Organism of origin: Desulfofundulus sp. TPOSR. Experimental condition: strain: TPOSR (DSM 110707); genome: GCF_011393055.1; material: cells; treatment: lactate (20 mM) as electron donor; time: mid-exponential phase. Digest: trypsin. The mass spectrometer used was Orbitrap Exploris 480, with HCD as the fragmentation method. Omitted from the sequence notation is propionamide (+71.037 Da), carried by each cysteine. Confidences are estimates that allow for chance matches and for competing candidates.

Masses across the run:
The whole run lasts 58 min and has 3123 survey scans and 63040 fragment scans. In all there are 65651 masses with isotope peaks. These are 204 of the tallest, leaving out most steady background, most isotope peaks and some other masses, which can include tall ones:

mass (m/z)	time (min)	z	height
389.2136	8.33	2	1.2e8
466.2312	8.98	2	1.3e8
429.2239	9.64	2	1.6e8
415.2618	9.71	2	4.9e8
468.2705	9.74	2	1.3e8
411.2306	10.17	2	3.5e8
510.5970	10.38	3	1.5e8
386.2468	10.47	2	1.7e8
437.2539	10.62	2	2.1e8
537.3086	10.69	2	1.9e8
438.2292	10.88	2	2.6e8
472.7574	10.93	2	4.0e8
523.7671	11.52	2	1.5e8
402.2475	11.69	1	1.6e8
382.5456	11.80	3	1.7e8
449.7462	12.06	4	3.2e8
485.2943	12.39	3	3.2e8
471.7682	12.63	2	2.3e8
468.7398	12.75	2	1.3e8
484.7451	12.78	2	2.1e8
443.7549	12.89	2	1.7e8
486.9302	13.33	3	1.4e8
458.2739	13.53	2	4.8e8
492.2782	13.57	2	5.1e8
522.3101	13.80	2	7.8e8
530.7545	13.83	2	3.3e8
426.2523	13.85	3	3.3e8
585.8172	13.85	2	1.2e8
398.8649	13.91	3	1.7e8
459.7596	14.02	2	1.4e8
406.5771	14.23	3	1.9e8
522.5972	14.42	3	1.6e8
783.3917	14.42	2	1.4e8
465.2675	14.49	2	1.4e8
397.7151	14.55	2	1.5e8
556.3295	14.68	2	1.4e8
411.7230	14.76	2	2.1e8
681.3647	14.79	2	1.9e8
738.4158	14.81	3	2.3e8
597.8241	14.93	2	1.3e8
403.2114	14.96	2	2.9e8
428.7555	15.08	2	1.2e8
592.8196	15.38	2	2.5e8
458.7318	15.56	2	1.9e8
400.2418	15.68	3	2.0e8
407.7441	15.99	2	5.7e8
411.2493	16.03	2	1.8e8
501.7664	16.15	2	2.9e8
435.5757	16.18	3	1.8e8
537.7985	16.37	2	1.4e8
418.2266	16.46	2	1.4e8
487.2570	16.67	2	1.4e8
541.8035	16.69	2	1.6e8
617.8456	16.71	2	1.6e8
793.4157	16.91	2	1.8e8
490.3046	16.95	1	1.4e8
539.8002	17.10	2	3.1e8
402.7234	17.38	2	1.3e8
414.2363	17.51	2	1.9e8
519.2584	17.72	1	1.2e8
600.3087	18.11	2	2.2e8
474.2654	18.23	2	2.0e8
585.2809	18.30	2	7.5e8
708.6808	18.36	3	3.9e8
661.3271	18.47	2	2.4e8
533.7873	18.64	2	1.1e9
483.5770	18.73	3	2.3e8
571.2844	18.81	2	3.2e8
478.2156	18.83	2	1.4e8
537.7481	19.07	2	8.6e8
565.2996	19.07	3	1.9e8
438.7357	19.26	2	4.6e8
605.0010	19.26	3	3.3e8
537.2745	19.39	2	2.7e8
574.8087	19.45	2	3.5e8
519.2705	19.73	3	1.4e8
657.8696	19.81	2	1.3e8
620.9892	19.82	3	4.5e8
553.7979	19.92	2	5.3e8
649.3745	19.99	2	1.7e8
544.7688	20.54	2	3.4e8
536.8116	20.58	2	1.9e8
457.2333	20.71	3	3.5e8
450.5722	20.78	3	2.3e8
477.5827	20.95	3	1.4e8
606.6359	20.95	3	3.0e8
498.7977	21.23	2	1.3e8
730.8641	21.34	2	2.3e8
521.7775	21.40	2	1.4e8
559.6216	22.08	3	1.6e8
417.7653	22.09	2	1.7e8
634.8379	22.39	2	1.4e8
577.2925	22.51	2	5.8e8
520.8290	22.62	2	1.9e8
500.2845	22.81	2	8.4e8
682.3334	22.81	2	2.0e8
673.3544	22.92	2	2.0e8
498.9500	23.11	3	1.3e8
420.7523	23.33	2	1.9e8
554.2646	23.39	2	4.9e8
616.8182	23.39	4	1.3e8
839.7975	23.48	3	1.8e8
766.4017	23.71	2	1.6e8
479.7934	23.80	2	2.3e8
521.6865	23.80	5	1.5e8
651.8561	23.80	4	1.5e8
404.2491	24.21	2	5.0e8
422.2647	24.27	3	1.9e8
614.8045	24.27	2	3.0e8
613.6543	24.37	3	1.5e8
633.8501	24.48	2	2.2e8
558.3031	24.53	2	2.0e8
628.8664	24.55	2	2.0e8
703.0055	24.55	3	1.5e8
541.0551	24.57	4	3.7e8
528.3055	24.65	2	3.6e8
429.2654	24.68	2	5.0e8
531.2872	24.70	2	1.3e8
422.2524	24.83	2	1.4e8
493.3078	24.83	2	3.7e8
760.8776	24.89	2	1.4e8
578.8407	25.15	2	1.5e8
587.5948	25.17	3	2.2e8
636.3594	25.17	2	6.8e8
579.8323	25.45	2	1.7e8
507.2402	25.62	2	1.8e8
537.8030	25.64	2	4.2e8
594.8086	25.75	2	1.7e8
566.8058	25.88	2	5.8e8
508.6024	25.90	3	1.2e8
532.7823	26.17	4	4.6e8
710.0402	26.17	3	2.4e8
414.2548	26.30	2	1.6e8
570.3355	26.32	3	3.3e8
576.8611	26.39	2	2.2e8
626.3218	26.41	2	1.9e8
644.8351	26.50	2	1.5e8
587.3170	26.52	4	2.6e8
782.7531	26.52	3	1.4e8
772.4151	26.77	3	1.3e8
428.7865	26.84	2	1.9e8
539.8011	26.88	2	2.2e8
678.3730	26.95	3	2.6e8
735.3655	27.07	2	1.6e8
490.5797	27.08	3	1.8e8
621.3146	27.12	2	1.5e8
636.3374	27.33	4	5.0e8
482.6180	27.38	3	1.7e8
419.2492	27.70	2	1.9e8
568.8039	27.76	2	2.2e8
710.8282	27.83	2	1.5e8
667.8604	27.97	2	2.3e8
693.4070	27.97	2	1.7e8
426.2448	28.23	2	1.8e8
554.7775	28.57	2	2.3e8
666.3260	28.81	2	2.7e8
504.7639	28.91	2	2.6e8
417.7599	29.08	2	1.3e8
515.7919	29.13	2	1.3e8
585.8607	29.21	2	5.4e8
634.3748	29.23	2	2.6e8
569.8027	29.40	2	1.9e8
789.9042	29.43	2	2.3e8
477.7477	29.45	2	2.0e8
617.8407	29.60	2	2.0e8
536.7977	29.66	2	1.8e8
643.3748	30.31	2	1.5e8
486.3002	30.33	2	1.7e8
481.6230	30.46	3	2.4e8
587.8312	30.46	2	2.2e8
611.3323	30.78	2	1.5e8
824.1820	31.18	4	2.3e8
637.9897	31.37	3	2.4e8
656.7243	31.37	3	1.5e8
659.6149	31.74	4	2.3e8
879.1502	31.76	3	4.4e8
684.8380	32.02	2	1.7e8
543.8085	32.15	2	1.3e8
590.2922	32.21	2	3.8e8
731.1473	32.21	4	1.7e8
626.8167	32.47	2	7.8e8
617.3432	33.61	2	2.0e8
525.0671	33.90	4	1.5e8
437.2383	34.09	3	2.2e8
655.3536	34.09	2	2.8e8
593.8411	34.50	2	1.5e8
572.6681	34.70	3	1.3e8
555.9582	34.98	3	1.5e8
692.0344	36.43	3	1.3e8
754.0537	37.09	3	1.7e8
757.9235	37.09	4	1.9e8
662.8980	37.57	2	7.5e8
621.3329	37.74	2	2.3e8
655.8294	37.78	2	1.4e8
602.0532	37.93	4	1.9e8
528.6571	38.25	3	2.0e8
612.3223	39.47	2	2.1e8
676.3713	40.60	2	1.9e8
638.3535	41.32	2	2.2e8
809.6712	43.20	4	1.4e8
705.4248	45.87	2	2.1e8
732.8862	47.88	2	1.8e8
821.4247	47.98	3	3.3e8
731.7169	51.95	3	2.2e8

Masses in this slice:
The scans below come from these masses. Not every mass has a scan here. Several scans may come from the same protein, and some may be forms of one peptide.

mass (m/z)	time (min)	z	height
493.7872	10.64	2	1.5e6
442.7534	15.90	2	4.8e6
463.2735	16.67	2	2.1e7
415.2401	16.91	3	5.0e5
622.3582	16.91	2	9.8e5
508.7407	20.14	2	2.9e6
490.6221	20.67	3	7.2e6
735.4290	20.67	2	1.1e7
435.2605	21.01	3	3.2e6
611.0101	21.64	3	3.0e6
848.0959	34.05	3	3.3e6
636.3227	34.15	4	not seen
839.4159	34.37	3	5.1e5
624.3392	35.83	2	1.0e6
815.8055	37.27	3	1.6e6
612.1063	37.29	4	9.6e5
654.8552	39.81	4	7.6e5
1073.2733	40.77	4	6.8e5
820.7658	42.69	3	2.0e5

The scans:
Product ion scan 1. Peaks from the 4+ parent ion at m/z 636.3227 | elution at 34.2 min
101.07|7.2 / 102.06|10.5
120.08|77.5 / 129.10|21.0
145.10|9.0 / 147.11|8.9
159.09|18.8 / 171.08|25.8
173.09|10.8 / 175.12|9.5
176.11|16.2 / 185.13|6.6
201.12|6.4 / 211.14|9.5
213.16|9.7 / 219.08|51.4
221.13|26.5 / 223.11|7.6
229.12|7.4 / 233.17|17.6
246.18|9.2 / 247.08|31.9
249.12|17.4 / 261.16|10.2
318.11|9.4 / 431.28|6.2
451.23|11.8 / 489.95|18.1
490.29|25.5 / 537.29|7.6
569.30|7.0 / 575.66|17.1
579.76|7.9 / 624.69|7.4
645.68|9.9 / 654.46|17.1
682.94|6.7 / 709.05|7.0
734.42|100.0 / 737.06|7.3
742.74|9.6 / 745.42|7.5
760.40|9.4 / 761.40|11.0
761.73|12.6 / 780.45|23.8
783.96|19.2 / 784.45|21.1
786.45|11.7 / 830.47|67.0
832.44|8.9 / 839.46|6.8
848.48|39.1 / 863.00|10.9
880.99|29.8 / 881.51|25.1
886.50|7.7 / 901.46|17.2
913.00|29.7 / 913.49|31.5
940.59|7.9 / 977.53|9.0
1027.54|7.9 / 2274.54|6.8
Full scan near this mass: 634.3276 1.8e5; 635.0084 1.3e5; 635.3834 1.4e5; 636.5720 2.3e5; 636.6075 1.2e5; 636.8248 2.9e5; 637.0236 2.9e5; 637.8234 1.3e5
Fragment matches: 101.07 imm Q; 102.06 imm E; 175.12 y1+; 219.08 a2+; 247.08 b2+; 318.11 b3+; 431.28 y3+; 489.95 y12+++; 490.29 y12+++ isotope; 734.42 y12++; 783.96 y13++; 784.45 y13++ isotope; 848.48 y14++; 913.00 y15++
Call: DMATGNQEEVPLDRLAEEIKQR (90%)

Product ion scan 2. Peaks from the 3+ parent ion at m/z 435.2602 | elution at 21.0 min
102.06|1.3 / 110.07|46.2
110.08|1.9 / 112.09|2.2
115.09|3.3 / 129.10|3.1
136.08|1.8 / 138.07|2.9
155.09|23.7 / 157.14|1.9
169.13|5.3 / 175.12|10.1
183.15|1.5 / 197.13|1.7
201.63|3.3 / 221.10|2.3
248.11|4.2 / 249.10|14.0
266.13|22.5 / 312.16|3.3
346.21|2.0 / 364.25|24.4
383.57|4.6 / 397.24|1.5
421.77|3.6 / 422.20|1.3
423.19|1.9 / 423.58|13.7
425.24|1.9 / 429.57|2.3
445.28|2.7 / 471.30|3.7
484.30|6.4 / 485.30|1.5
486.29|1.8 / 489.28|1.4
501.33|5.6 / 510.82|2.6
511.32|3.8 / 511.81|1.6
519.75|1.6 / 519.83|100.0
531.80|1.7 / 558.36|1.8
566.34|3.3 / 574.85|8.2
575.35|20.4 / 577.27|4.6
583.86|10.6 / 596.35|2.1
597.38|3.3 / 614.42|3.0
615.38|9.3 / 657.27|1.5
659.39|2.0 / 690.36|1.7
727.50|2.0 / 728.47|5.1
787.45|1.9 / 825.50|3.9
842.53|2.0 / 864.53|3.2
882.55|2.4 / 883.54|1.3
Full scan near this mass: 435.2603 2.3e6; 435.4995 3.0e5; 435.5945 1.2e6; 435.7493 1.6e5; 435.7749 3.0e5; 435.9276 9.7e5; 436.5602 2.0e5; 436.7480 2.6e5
Fragment matches: 110.07 imm H; 112.09 imm R-NH3; 169.13 internal-PV-CO; 175.12 y1+; 197.13 internal-PV; 248.11 b2-H2O+; 249.10 b2-NH3+; 266.13 b2+; 312.16 internal-PVD; 364.25 y6++; 421.77 y7++; 425.24 internal-PVDL; 471.30 y8++; 484.30 y4-NH3+; 501.33 y4+; 510.82 y9-H2O++; 519.83 y9++; 574.85 y10-H2O++; 575.35 y10-NH3++; 577.27 b5+; 583.86 y10++; 597.38 y5-NH3+; 614.42 y5+; 690.36 b6+; 727.50 y6+; 825.50 y7-NH3+; 842.53 y7+
Call: HQPVDLIGLRR (99%)

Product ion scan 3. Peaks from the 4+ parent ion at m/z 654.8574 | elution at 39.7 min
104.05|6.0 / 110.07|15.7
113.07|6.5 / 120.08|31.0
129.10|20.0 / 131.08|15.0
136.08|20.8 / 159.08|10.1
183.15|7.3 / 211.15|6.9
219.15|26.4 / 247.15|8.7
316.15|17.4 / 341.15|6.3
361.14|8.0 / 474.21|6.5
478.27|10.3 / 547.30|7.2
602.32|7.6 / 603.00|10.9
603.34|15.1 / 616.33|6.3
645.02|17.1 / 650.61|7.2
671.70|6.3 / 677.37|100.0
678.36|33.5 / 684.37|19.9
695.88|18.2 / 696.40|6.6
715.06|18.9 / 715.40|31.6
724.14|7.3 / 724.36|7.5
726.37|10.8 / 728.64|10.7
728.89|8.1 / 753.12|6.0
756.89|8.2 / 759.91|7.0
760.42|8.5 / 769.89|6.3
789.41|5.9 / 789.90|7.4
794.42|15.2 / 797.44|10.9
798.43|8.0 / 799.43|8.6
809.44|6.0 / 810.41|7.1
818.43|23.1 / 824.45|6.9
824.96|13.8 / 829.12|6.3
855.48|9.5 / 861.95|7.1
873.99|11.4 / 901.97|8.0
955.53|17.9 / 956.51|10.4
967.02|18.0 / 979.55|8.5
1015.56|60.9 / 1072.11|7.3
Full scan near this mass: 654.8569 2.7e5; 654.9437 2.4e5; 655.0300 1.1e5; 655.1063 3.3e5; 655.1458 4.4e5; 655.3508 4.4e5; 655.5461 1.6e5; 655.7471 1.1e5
Fragment matches: 131.08 a2+; 136.08 imm Y; 159.08 b2+; 316.15 internal-SDI; 361.14 b4+; 645.02 y15+++; 650.61 p-NH3++++; 677.37 y16+++; 684.37 b7+; 695.88 y10++; 715.06 y17+++; 715.40 y17+++ isotope; 824.45 y12++; 873.99 y13++; 967.02 y15++; 1015.56 y16++; 1072.11 y17++
Call: GTSDILPGEVEKWQYLEQVIRR (90%)

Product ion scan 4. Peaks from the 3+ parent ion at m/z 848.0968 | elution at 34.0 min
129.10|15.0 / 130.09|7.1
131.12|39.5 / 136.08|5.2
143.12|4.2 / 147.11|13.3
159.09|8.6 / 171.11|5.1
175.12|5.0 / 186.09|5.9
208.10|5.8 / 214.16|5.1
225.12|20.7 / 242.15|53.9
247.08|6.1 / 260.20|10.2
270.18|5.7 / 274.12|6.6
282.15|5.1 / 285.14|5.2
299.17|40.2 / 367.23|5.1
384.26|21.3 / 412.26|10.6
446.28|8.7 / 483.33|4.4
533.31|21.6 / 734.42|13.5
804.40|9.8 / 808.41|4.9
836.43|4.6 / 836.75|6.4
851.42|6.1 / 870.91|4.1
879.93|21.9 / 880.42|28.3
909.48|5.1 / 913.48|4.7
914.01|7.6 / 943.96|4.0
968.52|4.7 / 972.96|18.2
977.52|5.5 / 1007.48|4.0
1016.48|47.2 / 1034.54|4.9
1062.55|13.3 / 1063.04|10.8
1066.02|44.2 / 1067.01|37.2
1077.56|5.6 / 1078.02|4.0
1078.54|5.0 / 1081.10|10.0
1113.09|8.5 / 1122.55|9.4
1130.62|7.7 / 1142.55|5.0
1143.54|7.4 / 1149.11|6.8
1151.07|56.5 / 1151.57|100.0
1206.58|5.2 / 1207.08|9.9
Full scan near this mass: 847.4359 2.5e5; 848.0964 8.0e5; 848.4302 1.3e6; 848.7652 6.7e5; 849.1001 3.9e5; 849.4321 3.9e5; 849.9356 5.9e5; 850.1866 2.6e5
The same neutral mass as scan 1, at another charge and at about the same time. Shared peaks include scan 1's b2+, y1+ and y12++.
Fragment matches: 175.12 y1+; 247.08 b2+; 734.42 y12++; 870.91 b16++; 968.52 y16-NH3++; 1062.55 y18++; 1113.09 y19++
Call: DMATGNQEEVPLDRLAEEIKQR (90%)

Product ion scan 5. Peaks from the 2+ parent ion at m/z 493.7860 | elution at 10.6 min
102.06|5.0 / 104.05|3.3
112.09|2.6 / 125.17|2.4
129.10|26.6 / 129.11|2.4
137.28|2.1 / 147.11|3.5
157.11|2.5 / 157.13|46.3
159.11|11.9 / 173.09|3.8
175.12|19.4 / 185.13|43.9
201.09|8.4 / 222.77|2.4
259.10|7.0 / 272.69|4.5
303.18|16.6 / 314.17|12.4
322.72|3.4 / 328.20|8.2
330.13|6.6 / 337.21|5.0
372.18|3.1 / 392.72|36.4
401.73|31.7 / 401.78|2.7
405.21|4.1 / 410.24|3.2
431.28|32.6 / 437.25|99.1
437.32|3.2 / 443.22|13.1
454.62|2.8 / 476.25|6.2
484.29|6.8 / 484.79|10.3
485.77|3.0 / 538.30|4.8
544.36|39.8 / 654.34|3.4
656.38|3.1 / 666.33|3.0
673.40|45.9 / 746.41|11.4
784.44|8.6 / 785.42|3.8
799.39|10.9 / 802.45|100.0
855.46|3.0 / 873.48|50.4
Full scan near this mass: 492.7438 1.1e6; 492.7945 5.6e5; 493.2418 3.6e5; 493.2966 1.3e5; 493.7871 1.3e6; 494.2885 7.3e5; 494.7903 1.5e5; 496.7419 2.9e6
Fragment matches: 102.06 imm E; 112.09 imm R-NH3; 129.11 imm R; 157.11 y1-H2O+; 157.13 a2+; 173.09 internal-AE-CO; 175.12 y1+; 185.13 b2+; 201.09 internal-AE; 259.10 internal-EE; 272.69 y4++; 303.18 y2+; 314.17 b3+; 328.20 y5-H2O++; 337.21 y5++; 372.18 internal-EEI; 392.72 y6-H2O++; 401.73 y6++; 431.28 y3+; 437.25 y7++; 443.22 b4+; 484.79 p-H2O++; 544.36 y4+; 656.38 y5-NH3+; 673.40 y5+; 785.42 y6-NH3+; 802.45 y6+; 855.46 y7-H2O+; 873.48 y7+
Call: LAEEIKQR (99%)

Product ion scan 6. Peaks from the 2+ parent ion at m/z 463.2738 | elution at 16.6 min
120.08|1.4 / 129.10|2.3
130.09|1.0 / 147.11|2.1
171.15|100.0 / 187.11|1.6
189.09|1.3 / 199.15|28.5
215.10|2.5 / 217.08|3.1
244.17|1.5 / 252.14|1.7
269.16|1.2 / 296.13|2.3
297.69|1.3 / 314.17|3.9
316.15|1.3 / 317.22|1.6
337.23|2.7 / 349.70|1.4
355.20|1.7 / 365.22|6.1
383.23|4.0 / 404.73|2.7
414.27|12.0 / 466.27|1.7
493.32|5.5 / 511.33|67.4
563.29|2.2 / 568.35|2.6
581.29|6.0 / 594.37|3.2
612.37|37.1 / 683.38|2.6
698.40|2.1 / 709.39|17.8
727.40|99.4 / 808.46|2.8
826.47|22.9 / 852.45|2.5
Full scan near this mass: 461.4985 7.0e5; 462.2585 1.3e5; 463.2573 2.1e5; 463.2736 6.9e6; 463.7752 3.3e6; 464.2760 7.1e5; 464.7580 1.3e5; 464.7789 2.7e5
Fragment matches: 129.10 y1-H2O+; 130.09 y1-NH3+; 147.11 y1+; 171.15 a2+; 187.11 internal-VD-CO; 189.09 internal-DT-CO; 199.15 b2+; 215.10 internal-VD; 217.08 internal-DT; 252.14 internal-PPG; 297.69 y6-H2O++; 314.17 b3+; 316.15 internal-VDT; 317.22 y3+; 355.20 y7-H2O++; 365.22 internal-PPGI; 404.73 y8-H2O++; 414.27 y4+; 511.33 y5+; 594.37 y6-H2O+; 612.37 y6+; 709.39 y7-H2O+; 727.40 y7+; 808.46 y8-H2O+; 826.47 y8+
Call: VVDTPPGIK (99%)

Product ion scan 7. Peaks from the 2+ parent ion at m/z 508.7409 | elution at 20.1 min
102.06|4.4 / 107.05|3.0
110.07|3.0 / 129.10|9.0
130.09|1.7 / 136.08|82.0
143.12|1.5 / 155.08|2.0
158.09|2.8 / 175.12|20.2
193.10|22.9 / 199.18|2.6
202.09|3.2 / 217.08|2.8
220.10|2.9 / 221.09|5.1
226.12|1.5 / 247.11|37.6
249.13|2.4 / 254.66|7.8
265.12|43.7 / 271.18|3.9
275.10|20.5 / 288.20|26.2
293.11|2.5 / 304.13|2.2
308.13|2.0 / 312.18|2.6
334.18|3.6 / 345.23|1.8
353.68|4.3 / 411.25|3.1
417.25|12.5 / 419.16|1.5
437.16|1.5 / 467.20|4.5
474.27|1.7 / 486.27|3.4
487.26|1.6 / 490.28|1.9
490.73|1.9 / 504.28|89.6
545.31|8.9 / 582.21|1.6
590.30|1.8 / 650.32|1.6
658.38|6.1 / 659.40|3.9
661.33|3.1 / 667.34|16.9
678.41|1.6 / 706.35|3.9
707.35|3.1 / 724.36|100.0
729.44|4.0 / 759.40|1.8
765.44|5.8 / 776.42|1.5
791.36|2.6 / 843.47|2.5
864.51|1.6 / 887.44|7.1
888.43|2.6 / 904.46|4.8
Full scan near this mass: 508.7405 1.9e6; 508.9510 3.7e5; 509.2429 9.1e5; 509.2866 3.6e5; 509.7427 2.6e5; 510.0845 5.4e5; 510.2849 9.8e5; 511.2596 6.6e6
Fragment matches: 102.06 a1+; 136.08 imm Y; 158.09 y1-NH3+; 175.12 y1+; 193.10 internal-YG-CO; 217.08 internal-SE; 221.09 internal-YG; 265.12 a2+; 271.18 y2-NH3+; 275.10 b2-H2O+; 288.20 y2+; 293.11 b2+; 308.13 internal-GYS; 353.68 y6-H2O++; 417.25 y3+; 486.27 y4-H2O+; 487.26 y4-NH3+; 504.28 y4+; 650.32 y5-NH3+; 667.34 y5+; 706.35 y6-H2O+; 707.35 y6-NH3+; 724.36 y6+; 887.44 y7+
Call: EYGYSEIR (99%)

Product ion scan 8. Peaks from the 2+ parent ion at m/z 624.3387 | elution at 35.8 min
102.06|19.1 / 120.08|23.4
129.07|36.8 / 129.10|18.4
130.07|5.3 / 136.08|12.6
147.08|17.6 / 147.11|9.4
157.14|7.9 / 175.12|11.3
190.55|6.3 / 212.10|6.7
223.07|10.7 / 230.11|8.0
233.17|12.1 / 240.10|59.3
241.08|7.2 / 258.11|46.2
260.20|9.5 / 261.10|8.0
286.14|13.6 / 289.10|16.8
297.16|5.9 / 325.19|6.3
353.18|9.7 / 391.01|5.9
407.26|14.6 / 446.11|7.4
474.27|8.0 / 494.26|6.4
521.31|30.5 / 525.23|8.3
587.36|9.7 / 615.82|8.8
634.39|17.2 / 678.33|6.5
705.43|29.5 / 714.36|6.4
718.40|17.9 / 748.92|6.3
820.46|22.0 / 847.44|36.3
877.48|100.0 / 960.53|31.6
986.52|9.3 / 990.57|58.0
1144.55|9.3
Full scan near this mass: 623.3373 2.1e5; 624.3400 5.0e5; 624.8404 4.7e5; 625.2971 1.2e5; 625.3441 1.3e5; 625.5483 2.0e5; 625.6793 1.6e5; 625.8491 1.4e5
Fragment matches: 102.06 a1+; 120.08 imm F; 129.10 y1-H2O+; 147.11 y1+; 230.11 a2+; 240.10 b2-H2O+; 241.08 b2-NH3+; 258.11 b2+; 260.20 y2+; 286.14 internal-LGD; 353.18 b3-H2O+; 407.26 y3+; 521.31 y4+; 525.23 b5-H2O+; 615.82 p-NH3++; 634.39 y5+; 705.43 y6+; 820.46 y7+; 877.48 y8+; 990.57 y9+
Call: EQLGDAINFLK (99%)

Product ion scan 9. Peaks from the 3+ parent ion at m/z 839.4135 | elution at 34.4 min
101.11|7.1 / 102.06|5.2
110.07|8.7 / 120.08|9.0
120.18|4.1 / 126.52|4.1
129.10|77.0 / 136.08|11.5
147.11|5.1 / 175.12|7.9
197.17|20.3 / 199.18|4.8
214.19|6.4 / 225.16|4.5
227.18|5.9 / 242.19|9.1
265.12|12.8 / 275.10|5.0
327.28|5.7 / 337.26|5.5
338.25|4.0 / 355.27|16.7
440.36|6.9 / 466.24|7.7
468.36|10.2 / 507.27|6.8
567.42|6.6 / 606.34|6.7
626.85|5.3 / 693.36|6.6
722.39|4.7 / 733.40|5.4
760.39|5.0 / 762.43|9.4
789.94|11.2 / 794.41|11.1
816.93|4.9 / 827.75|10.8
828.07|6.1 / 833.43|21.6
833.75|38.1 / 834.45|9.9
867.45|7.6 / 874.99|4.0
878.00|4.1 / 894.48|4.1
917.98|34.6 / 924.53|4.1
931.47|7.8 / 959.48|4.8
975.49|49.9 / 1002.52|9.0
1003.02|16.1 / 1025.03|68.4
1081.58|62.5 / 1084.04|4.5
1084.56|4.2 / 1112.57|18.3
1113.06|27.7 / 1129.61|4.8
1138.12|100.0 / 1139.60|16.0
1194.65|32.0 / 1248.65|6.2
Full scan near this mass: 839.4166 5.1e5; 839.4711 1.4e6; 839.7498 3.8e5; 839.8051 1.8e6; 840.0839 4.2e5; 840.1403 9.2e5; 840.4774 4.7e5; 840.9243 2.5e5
Fragment matches: 102.06 a1+; 110.07 imm H; 120.08 imm F; 136.08 imm Y; 175.12 y1+; 265.12 a2+; 275.10 b2-H2O+; 466.24 y7++; 693.36 y5+; 794.41 y6+; 894.48 y14++; 931.47 y7+; 1002.52 y16++; 1003.02 y16++ isotope; 1084.04 y17++; 1112.57 y18++
Call: EYGYSEIRTPIFEHTELFER (90%)
Looks chimeric with: KIIIVDTTLRDGEQTAGVVFANR, 3+, precursor 839.47. Ions: 242.19 b2+; 355.27 b3+; 468.36 b4+; 507.27 y4+; 567.42 b5+; 606.34 y5+; 762.43 y7+; 1248.65 y12+

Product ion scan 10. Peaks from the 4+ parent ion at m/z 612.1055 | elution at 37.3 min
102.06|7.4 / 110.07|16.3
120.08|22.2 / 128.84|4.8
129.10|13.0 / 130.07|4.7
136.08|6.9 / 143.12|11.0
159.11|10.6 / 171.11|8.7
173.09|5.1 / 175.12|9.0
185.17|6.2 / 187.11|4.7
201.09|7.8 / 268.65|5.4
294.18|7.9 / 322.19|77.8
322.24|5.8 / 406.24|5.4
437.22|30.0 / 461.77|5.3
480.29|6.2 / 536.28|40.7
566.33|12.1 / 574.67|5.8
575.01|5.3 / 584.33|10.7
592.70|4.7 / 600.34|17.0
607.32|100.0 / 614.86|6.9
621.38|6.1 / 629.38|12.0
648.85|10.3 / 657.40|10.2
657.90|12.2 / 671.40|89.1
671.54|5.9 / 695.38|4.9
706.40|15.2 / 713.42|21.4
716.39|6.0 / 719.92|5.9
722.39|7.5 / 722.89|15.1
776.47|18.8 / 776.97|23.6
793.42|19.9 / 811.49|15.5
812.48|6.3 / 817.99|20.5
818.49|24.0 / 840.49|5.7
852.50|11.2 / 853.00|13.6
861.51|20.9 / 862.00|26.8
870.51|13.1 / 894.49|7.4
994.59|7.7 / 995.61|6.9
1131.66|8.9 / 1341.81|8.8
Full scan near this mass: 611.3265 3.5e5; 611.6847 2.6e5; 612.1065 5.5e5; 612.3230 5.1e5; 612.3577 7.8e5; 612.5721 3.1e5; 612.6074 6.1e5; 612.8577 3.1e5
Fragment matches: 102.06 imm E; 110.07 imm H; 120.08 imm F; 143.12 internal-VA-CO; 159.11 internal-SV-CO; 171.11 internal-VA; 175.12 y1+; 187.11 internal-SV; 268.65 y4++; 322.19 y2+; 437.22 y3+; 480.29 b13+++; 536.28 y4+; 566.33 b10++; 600.34 b5+; 607.32 y5+; 614.86 b11++; 629.38 internal-PLAHPI; 671.40 b12++; 706.40 y6+; 713.42 b6+; 719.92 b13++; 776.47 b14++; 776.97 b14++ isotope; 793.42 y7+; 817.99 b15-H2O++; 818.49 b15-NH3++; 861.51 b16-H2O++; 862.00 b16-NH3++; 870.51 b16++; 994.59 b9+; 1131.66 b10+; 1341.81 b12+
Call: KTQELIPLAHPIPLTSVAVDFR (99%)

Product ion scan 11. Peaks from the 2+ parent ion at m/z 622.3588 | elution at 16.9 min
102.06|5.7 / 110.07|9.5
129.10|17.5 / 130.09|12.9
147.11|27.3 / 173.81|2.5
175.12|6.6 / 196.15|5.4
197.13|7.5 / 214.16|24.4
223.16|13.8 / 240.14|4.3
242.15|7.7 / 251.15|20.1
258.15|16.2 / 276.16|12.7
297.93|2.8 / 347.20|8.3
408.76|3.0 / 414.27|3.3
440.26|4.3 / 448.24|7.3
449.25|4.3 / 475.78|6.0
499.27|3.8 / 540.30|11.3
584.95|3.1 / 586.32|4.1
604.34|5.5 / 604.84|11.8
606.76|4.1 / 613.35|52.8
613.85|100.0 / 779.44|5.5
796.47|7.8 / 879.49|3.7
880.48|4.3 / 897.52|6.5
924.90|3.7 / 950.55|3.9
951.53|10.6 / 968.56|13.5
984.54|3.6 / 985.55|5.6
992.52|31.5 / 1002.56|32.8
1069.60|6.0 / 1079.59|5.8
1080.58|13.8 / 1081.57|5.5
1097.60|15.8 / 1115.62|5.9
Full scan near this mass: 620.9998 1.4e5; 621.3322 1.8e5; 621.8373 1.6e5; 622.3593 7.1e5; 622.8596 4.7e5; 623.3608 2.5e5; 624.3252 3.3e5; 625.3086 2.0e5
Fragment matches: 102.06 imm E; 129.10 y1-H2O+; 130.09 y1-NH3+; 147.11 y1+; 214.16 a2+; 242.15 b2+; 258.15 y2-H2O+; 276.16 y2+; 347.20 y3+; 408.76 y7++; 440.26 b8-H2O++; 448.24 y4+; 475.78 b9-H2O++; 540.30 b10-H2O++; 613.35 p-H2O++; 613.85 p-NH3++; 779.44 b7-NH3+; 796.47 b7+; 880.48 b8-NH3+; 897.52 b8+; 950.55 b9-H2O+; 951.53 b9-NH3+; 968.56 b9+; 984.54 y9-H2O+; 985.55 y9-NH3+; 1002.56 y9+; 1069.60 a10+; 1079.59 b10-H2O+; 1080.58 b10-NH3+; 1097.60 b10+
Call: QIADRVLTAEK (99%)

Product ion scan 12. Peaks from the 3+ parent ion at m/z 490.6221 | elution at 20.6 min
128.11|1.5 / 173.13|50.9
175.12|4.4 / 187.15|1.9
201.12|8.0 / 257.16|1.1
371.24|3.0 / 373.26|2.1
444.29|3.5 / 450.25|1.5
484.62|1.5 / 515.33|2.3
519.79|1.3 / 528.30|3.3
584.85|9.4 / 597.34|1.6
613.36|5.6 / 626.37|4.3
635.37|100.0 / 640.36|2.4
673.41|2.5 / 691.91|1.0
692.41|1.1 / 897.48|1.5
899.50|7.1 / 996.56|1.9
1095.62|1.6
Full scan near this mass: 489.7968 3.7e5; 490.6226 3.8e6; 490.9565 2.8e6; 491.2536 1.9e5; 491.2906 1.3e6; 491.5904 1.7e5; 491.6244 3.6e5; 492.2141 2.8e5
Fragment matches: 173.13 a2+; 175.12 y1+; 201.12 b2+; 257.16 y2-NH3+; 371.24 internal-TLR; 373.26 y3+; 444.29 y4+; 450.25 y9++; 484.62 p-H2O+++; 515.33 y5+; 519.79 y10-NH3++; 528.30 y10++; 584.85 y11++; 626.37 y12-H2O++; 635.37 y12++; 673.41 y7+; 691.91 y13++; 692.41 y13++ isotope; 899.50 y9+
Call: SITLRPEGTAAVVR (99%)

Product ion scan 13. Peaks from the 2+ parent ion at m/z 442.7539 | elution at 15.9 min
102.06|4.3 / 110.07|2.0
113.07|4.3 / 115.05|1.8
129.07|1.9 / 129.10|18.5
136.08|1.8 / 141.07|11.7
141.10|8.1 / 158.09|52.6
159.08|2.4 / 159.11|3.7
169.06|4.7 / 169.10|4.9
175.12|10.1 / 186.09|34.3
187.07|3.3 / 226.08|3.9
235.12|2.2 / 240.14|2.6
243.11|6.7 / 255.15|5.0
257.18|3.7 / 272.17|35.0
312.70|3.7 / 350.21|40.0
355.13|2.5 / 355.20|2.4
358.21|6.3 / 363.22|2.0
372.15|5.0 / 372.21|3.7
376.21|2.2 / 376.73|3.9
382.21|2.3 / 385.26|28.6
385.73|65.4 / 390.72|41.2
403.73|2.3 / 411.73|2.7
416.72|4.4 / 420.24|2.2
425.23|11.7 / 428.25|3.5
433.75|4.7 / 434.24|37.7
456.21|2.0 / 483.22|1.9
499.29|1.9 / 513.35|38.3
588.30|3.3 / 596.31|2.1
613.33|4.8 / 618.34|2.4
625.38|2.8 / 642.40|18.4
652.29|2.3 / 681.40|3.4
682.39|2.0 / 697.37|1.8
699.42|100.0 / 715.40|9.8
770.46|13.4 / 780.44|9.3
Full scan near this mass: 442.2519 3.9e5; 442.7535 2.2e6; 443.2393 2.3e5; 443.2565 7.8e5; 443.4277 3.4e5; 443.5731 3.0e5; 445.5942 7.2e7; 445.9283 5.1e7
Fragment matches: 102.06 imm E; 129.07 internal-AG; 158.09 a2+; 159.08 internal-GE-CO; 169.06 b2-NH3+; 175.12 y1+; 186.09 b2+; 187.07 internal-GE; 226.08 b3-NH3+; 243.11 b3+; 255.15 y2-NH3+; 257.18 y4++; 272.17 y2+; 312.70 y5-H2O++; 350.21 y6++; 355.13 b4-NH3+; 372.15 b4+; 376.73 y7-H2O++; 385.26 y3+; 385.73 y7++; 428.25 internal-GEKI; 433.75 p-H2O++; 434.24 p-NH3++; 483.22 b5-NH3+; 513.35 y4+; 596.31 b6-NH3+; 613.33 b6+; 642.40 y5+; 681.40 y6-H2O+; 682.39 y6-NH3+; 699.42 y6+; 770.46 y7+
Call: NAGEKIPR (99%)

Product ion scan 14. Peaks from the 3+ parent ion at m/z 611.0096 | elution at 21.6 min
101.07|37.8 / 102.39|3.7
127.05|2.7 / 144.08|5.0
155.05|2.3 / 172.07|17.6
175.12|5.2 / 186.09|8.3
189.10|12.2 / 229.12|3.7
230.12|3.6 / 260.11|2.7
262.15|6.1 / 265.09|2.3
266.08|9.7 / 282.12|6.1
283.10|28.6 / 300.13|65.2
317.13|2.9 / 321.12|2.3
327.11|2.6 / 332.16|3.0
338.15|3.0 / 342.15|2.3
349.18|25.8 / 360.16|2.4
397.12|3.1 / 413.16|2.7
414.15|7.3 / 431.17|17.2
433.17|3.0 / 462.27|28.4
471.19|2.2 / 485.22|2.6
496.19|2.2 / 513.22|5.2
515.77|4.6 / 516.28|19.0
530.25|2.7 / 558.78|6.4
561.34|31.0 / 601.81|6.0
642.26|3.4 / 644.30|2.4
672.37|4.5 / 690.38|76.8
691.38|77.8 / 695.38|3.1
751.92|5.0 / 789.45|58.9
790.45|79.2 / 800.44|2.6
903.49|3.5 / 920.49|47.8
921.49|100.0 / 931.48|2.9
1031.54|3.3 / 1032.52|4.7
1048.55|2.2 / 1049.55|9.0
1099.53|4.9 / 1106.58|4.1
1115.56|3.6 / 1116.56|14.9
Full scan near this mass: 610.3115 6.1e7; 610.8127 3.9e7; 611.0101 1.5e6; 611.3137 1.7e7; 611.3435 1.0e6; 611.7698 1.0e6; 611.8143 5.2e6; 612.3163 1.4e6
Fragment matches: 175.12 y1+; 230.12 b3+; 516.28 y9++; 695.38 y12++; 751.92 y13++; 800.44 b8+; 1031.54 y9+; 1115.56 b11-NH3+
Call: TGAVIEKTFNAGEKIPR (90%)
Looks chimeric with: NGQMVEVISSR, 2+, precursor 610.31. Ions: 172.07 b2+; 262.15 y2+; 300.13 b3+; 349.18 y3+; 431.17 b4+; 462.27 y4+; 561.34 y5+; 690.38 y6+; 789.45 y7+; 920.49 y8+; 1048.55 y9+

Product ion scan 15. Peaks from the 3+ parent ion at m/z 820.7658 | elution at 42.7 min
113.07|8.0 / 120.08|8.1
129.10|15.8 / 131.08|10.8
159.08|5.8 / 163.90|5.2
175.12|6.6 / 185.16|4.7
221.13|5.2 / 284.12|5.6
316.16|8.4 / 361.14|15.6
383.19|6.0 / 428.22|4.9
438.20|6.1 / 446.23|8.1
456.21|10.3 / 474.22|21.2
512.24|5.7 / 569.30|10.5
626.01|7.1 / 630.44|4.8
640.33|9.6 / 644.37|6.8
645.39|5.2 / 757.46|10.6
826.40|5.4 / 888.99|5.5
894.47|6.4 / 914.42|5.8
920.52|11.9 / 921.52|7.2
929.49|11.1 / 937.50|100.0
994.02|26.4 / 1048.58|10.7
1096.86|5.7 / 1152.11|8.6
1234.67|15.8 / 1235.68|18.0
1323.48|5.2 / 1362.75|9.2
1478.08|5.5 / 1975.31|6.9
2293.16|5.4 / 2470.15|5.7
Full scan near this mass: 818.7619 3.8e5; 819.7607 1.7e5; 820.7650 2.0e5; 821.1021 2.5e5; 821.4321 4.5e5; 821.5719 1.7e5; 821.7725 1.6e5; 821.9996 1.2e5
Compared with scan 3, the neutral mass is about 156.12 Da lighter. The peaks in common include scan 3's b2+ and b4+. Moved by the same mass, divided by the ion's charge: scan 3's y16++ to 937.50 (y15++ here), y17++ to 994.02 (y16++ here).
Fragment matches: 131.08 a2+; 159.08 b2+; 175.12 y1+; 284.12 internal-PGE; 361.14 b4+; 383.19 internal-PGEV; 446.23 a5+; 456.21 b5-H2O+; 474.22 b5+; 512.24 internal-PGEVE; 569.30 b6-H2O+; 640.33 internal-PGEVEK; 644.37 y5+; 757.46 y6+; 920.52 y7+; 937.50 y15++; 994.02 y16++; 1048.58 y8+; 1234.67 y9+; 1235.68 y9+ isotope; 1362.75 y10+
Call: GTSDILPGEVEKWQYLEQVIR (99%)

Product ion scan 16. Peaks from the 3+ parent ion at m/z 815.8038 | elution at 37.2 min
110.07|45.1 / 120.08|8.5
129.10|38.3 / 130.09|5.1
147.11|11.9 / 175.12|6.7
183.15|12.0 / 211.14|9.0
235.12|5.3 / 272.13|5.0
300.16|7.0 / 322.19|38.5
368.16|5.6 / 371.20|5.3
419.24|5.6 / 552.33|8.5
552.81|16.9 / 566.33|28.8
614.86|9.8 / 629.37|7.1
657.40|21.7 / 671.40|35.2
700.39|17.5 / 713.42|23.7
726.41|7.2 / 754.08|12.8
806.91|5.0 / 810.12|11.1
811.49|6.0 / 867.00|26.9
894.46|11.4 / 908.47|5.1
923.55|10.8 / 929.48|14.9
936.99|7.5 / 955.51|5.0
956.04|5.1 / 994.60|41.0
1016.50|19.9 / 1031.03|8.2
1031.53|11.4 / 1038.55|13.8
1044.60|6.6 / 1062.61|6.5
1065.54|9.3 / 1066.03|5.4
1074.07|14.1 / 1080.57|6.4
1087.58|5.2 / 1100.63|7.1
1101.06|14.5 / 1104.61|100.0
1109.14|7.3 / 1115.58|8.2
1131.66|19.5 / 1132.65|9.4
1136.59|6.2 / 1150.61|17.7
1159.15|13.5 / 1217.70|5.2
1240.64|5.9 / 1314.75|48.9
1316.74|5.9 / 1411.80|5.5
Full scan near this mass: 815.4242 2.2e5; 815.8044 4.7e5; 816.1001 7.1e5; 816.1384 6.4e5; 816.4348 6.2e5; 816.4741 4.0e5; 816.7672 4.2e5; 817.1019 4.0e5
The same neutral mass as scan 10, at another charge and at about the same time. The peaks in common include scan 10's b6+, b9+, b10+, b10++, b11++, b12++, y1+ and y2+.
Fragment matches: 110.07 imm H; 120.08 imm F; 175.12 y1+; 183.15 internal-IP-CO; 211.14 internal-IP; 235.12 b4-H2O++; 322.19 y2+; 371.20 internal-QEL; 419.24 internal-PLAH; 552.81 y10++; 566.33 b10++; 614.86 b11++; 671.40 b12++; 713.42 b6+; 726.41 y13++; 810.12 p-NH3+++; 867.00 y16++; 894.46 y8+; 923.55 b8+; 994.60 b9+; 1044.60 y19++; 1062.61 b20++; 1087.58 y10-NH3+; 1104.61 y10+; 1131.66 b10+; 1159.15 y21++; 1217.70 y11+; 1314.75 y12+
Call: KTQELIPLAHPIPLTSVAVDFR (99%)

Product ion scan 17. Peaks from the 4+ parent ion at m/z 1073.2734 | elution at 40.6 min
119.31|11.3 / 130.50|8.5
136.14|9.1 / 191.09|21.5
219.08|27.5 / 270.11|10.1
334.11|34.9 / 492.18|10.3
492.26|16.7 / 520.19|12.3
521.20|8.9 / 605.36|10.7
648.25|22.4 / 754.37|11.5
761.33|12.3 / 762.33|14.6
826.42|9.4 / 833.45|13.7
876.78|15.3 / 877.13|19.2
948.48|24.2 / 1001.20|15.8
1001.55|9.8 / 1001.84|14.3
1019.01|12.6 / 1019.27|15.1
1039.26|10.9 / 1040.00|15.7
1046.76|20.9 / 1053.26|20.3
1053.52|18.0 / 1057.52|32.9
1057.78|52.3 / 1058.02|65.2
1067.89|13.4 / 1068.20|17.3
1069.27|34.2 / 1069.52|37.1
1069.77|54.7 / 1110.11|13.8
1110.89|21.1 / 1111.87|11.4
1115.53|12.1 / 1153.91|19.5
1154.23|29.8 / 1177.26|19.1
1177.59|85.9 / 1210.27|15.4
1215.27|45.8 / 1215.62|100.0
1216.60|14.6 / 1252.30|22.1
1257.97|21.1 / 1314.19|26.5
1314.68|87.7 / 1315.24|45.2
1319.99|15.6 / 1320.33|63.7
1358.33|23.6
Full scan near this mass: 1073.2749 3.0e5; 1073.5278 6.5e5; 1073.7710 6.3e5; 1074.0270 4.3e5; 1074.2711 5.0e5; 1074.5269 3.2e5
Fragment matches: no assignments
Call: none found

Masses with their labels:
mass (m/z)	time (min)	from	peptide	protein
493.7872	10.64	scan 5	LAEEIKQR	hisS
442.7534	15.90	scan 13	NAGEKIPR	efp
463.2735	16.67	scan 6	VVDTPPGIK	efp
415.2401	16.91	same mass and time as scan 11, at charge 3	QIADRVLTAEK	Acyl-CoA dehydrogenase (A0A1M6GSH8)
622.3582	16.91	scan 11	QIADRVLTAEK	Acyl-CoA dehydrogenase (A0A1M6GSH8)
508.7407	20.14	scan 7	EYGYSEIR	hisS
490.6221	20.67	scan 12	SITLRPEGTAAVVR	hisS
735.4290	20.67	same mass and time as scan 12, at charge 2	SITLRPEGTAAVVR	hisS
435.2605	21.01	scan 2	HQPVDLIGLRR	Acyl-CoA dehydrogenase (A0A1M6GSH8)
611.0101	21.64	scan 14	TGAVIEKTFNAGEKIPR	efp
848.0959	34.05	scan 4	DMATGNQEEVPLDRLAEEIKQR	hisS
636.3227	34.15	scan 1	DMATGNQEEVPLDRLAEEIKQR	hisS
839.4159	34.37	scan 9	EYGYSEIRTPIFEHTELFER	hisS
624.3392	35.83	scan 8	EQLGDAINFLK	efp
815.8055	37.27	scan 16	KTQELIPLAHPIPLTSVAVDFR	moaC
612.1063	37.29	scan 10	KTQELIPLAHPIPLTSVAVDFR	moaC
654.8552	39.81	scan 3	GTSDILPGEVEKWQYLEQVIRR	hisS
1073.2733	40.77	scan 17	unknown	-
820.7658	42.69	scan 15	GTSDILPGEVEKWQYLEQVIR	hisS

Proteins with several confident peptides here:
- Scans 1, 3, 4, 5, 7, 9, 12 and 15: 7 peptides of Histidine--tRNA ligase (hisS, A0A1M6IEE6, Desulfofundulus thermosubterraneus). These scans cover residues 8-29, 33-52, 75-88 and 397-418 of its 424 residues.
- Scans 2 and 11: 2 peptides of Acyl-CoA dehydrogenase (SAMN02745219_01816, A0A1M6GSH8, Desulfofundulus thermosubterraneus). These scans cover residues 560-581 of its 584 residues.
- Scans 6, 8, 13 and 14: 4 peptides of Elongation factor P (efp, A0A1M6GIG3, Desulfofundulus thermosubterraneus). These scans cover residues 46-62, 96-106 and 133-141 of its 185 residues.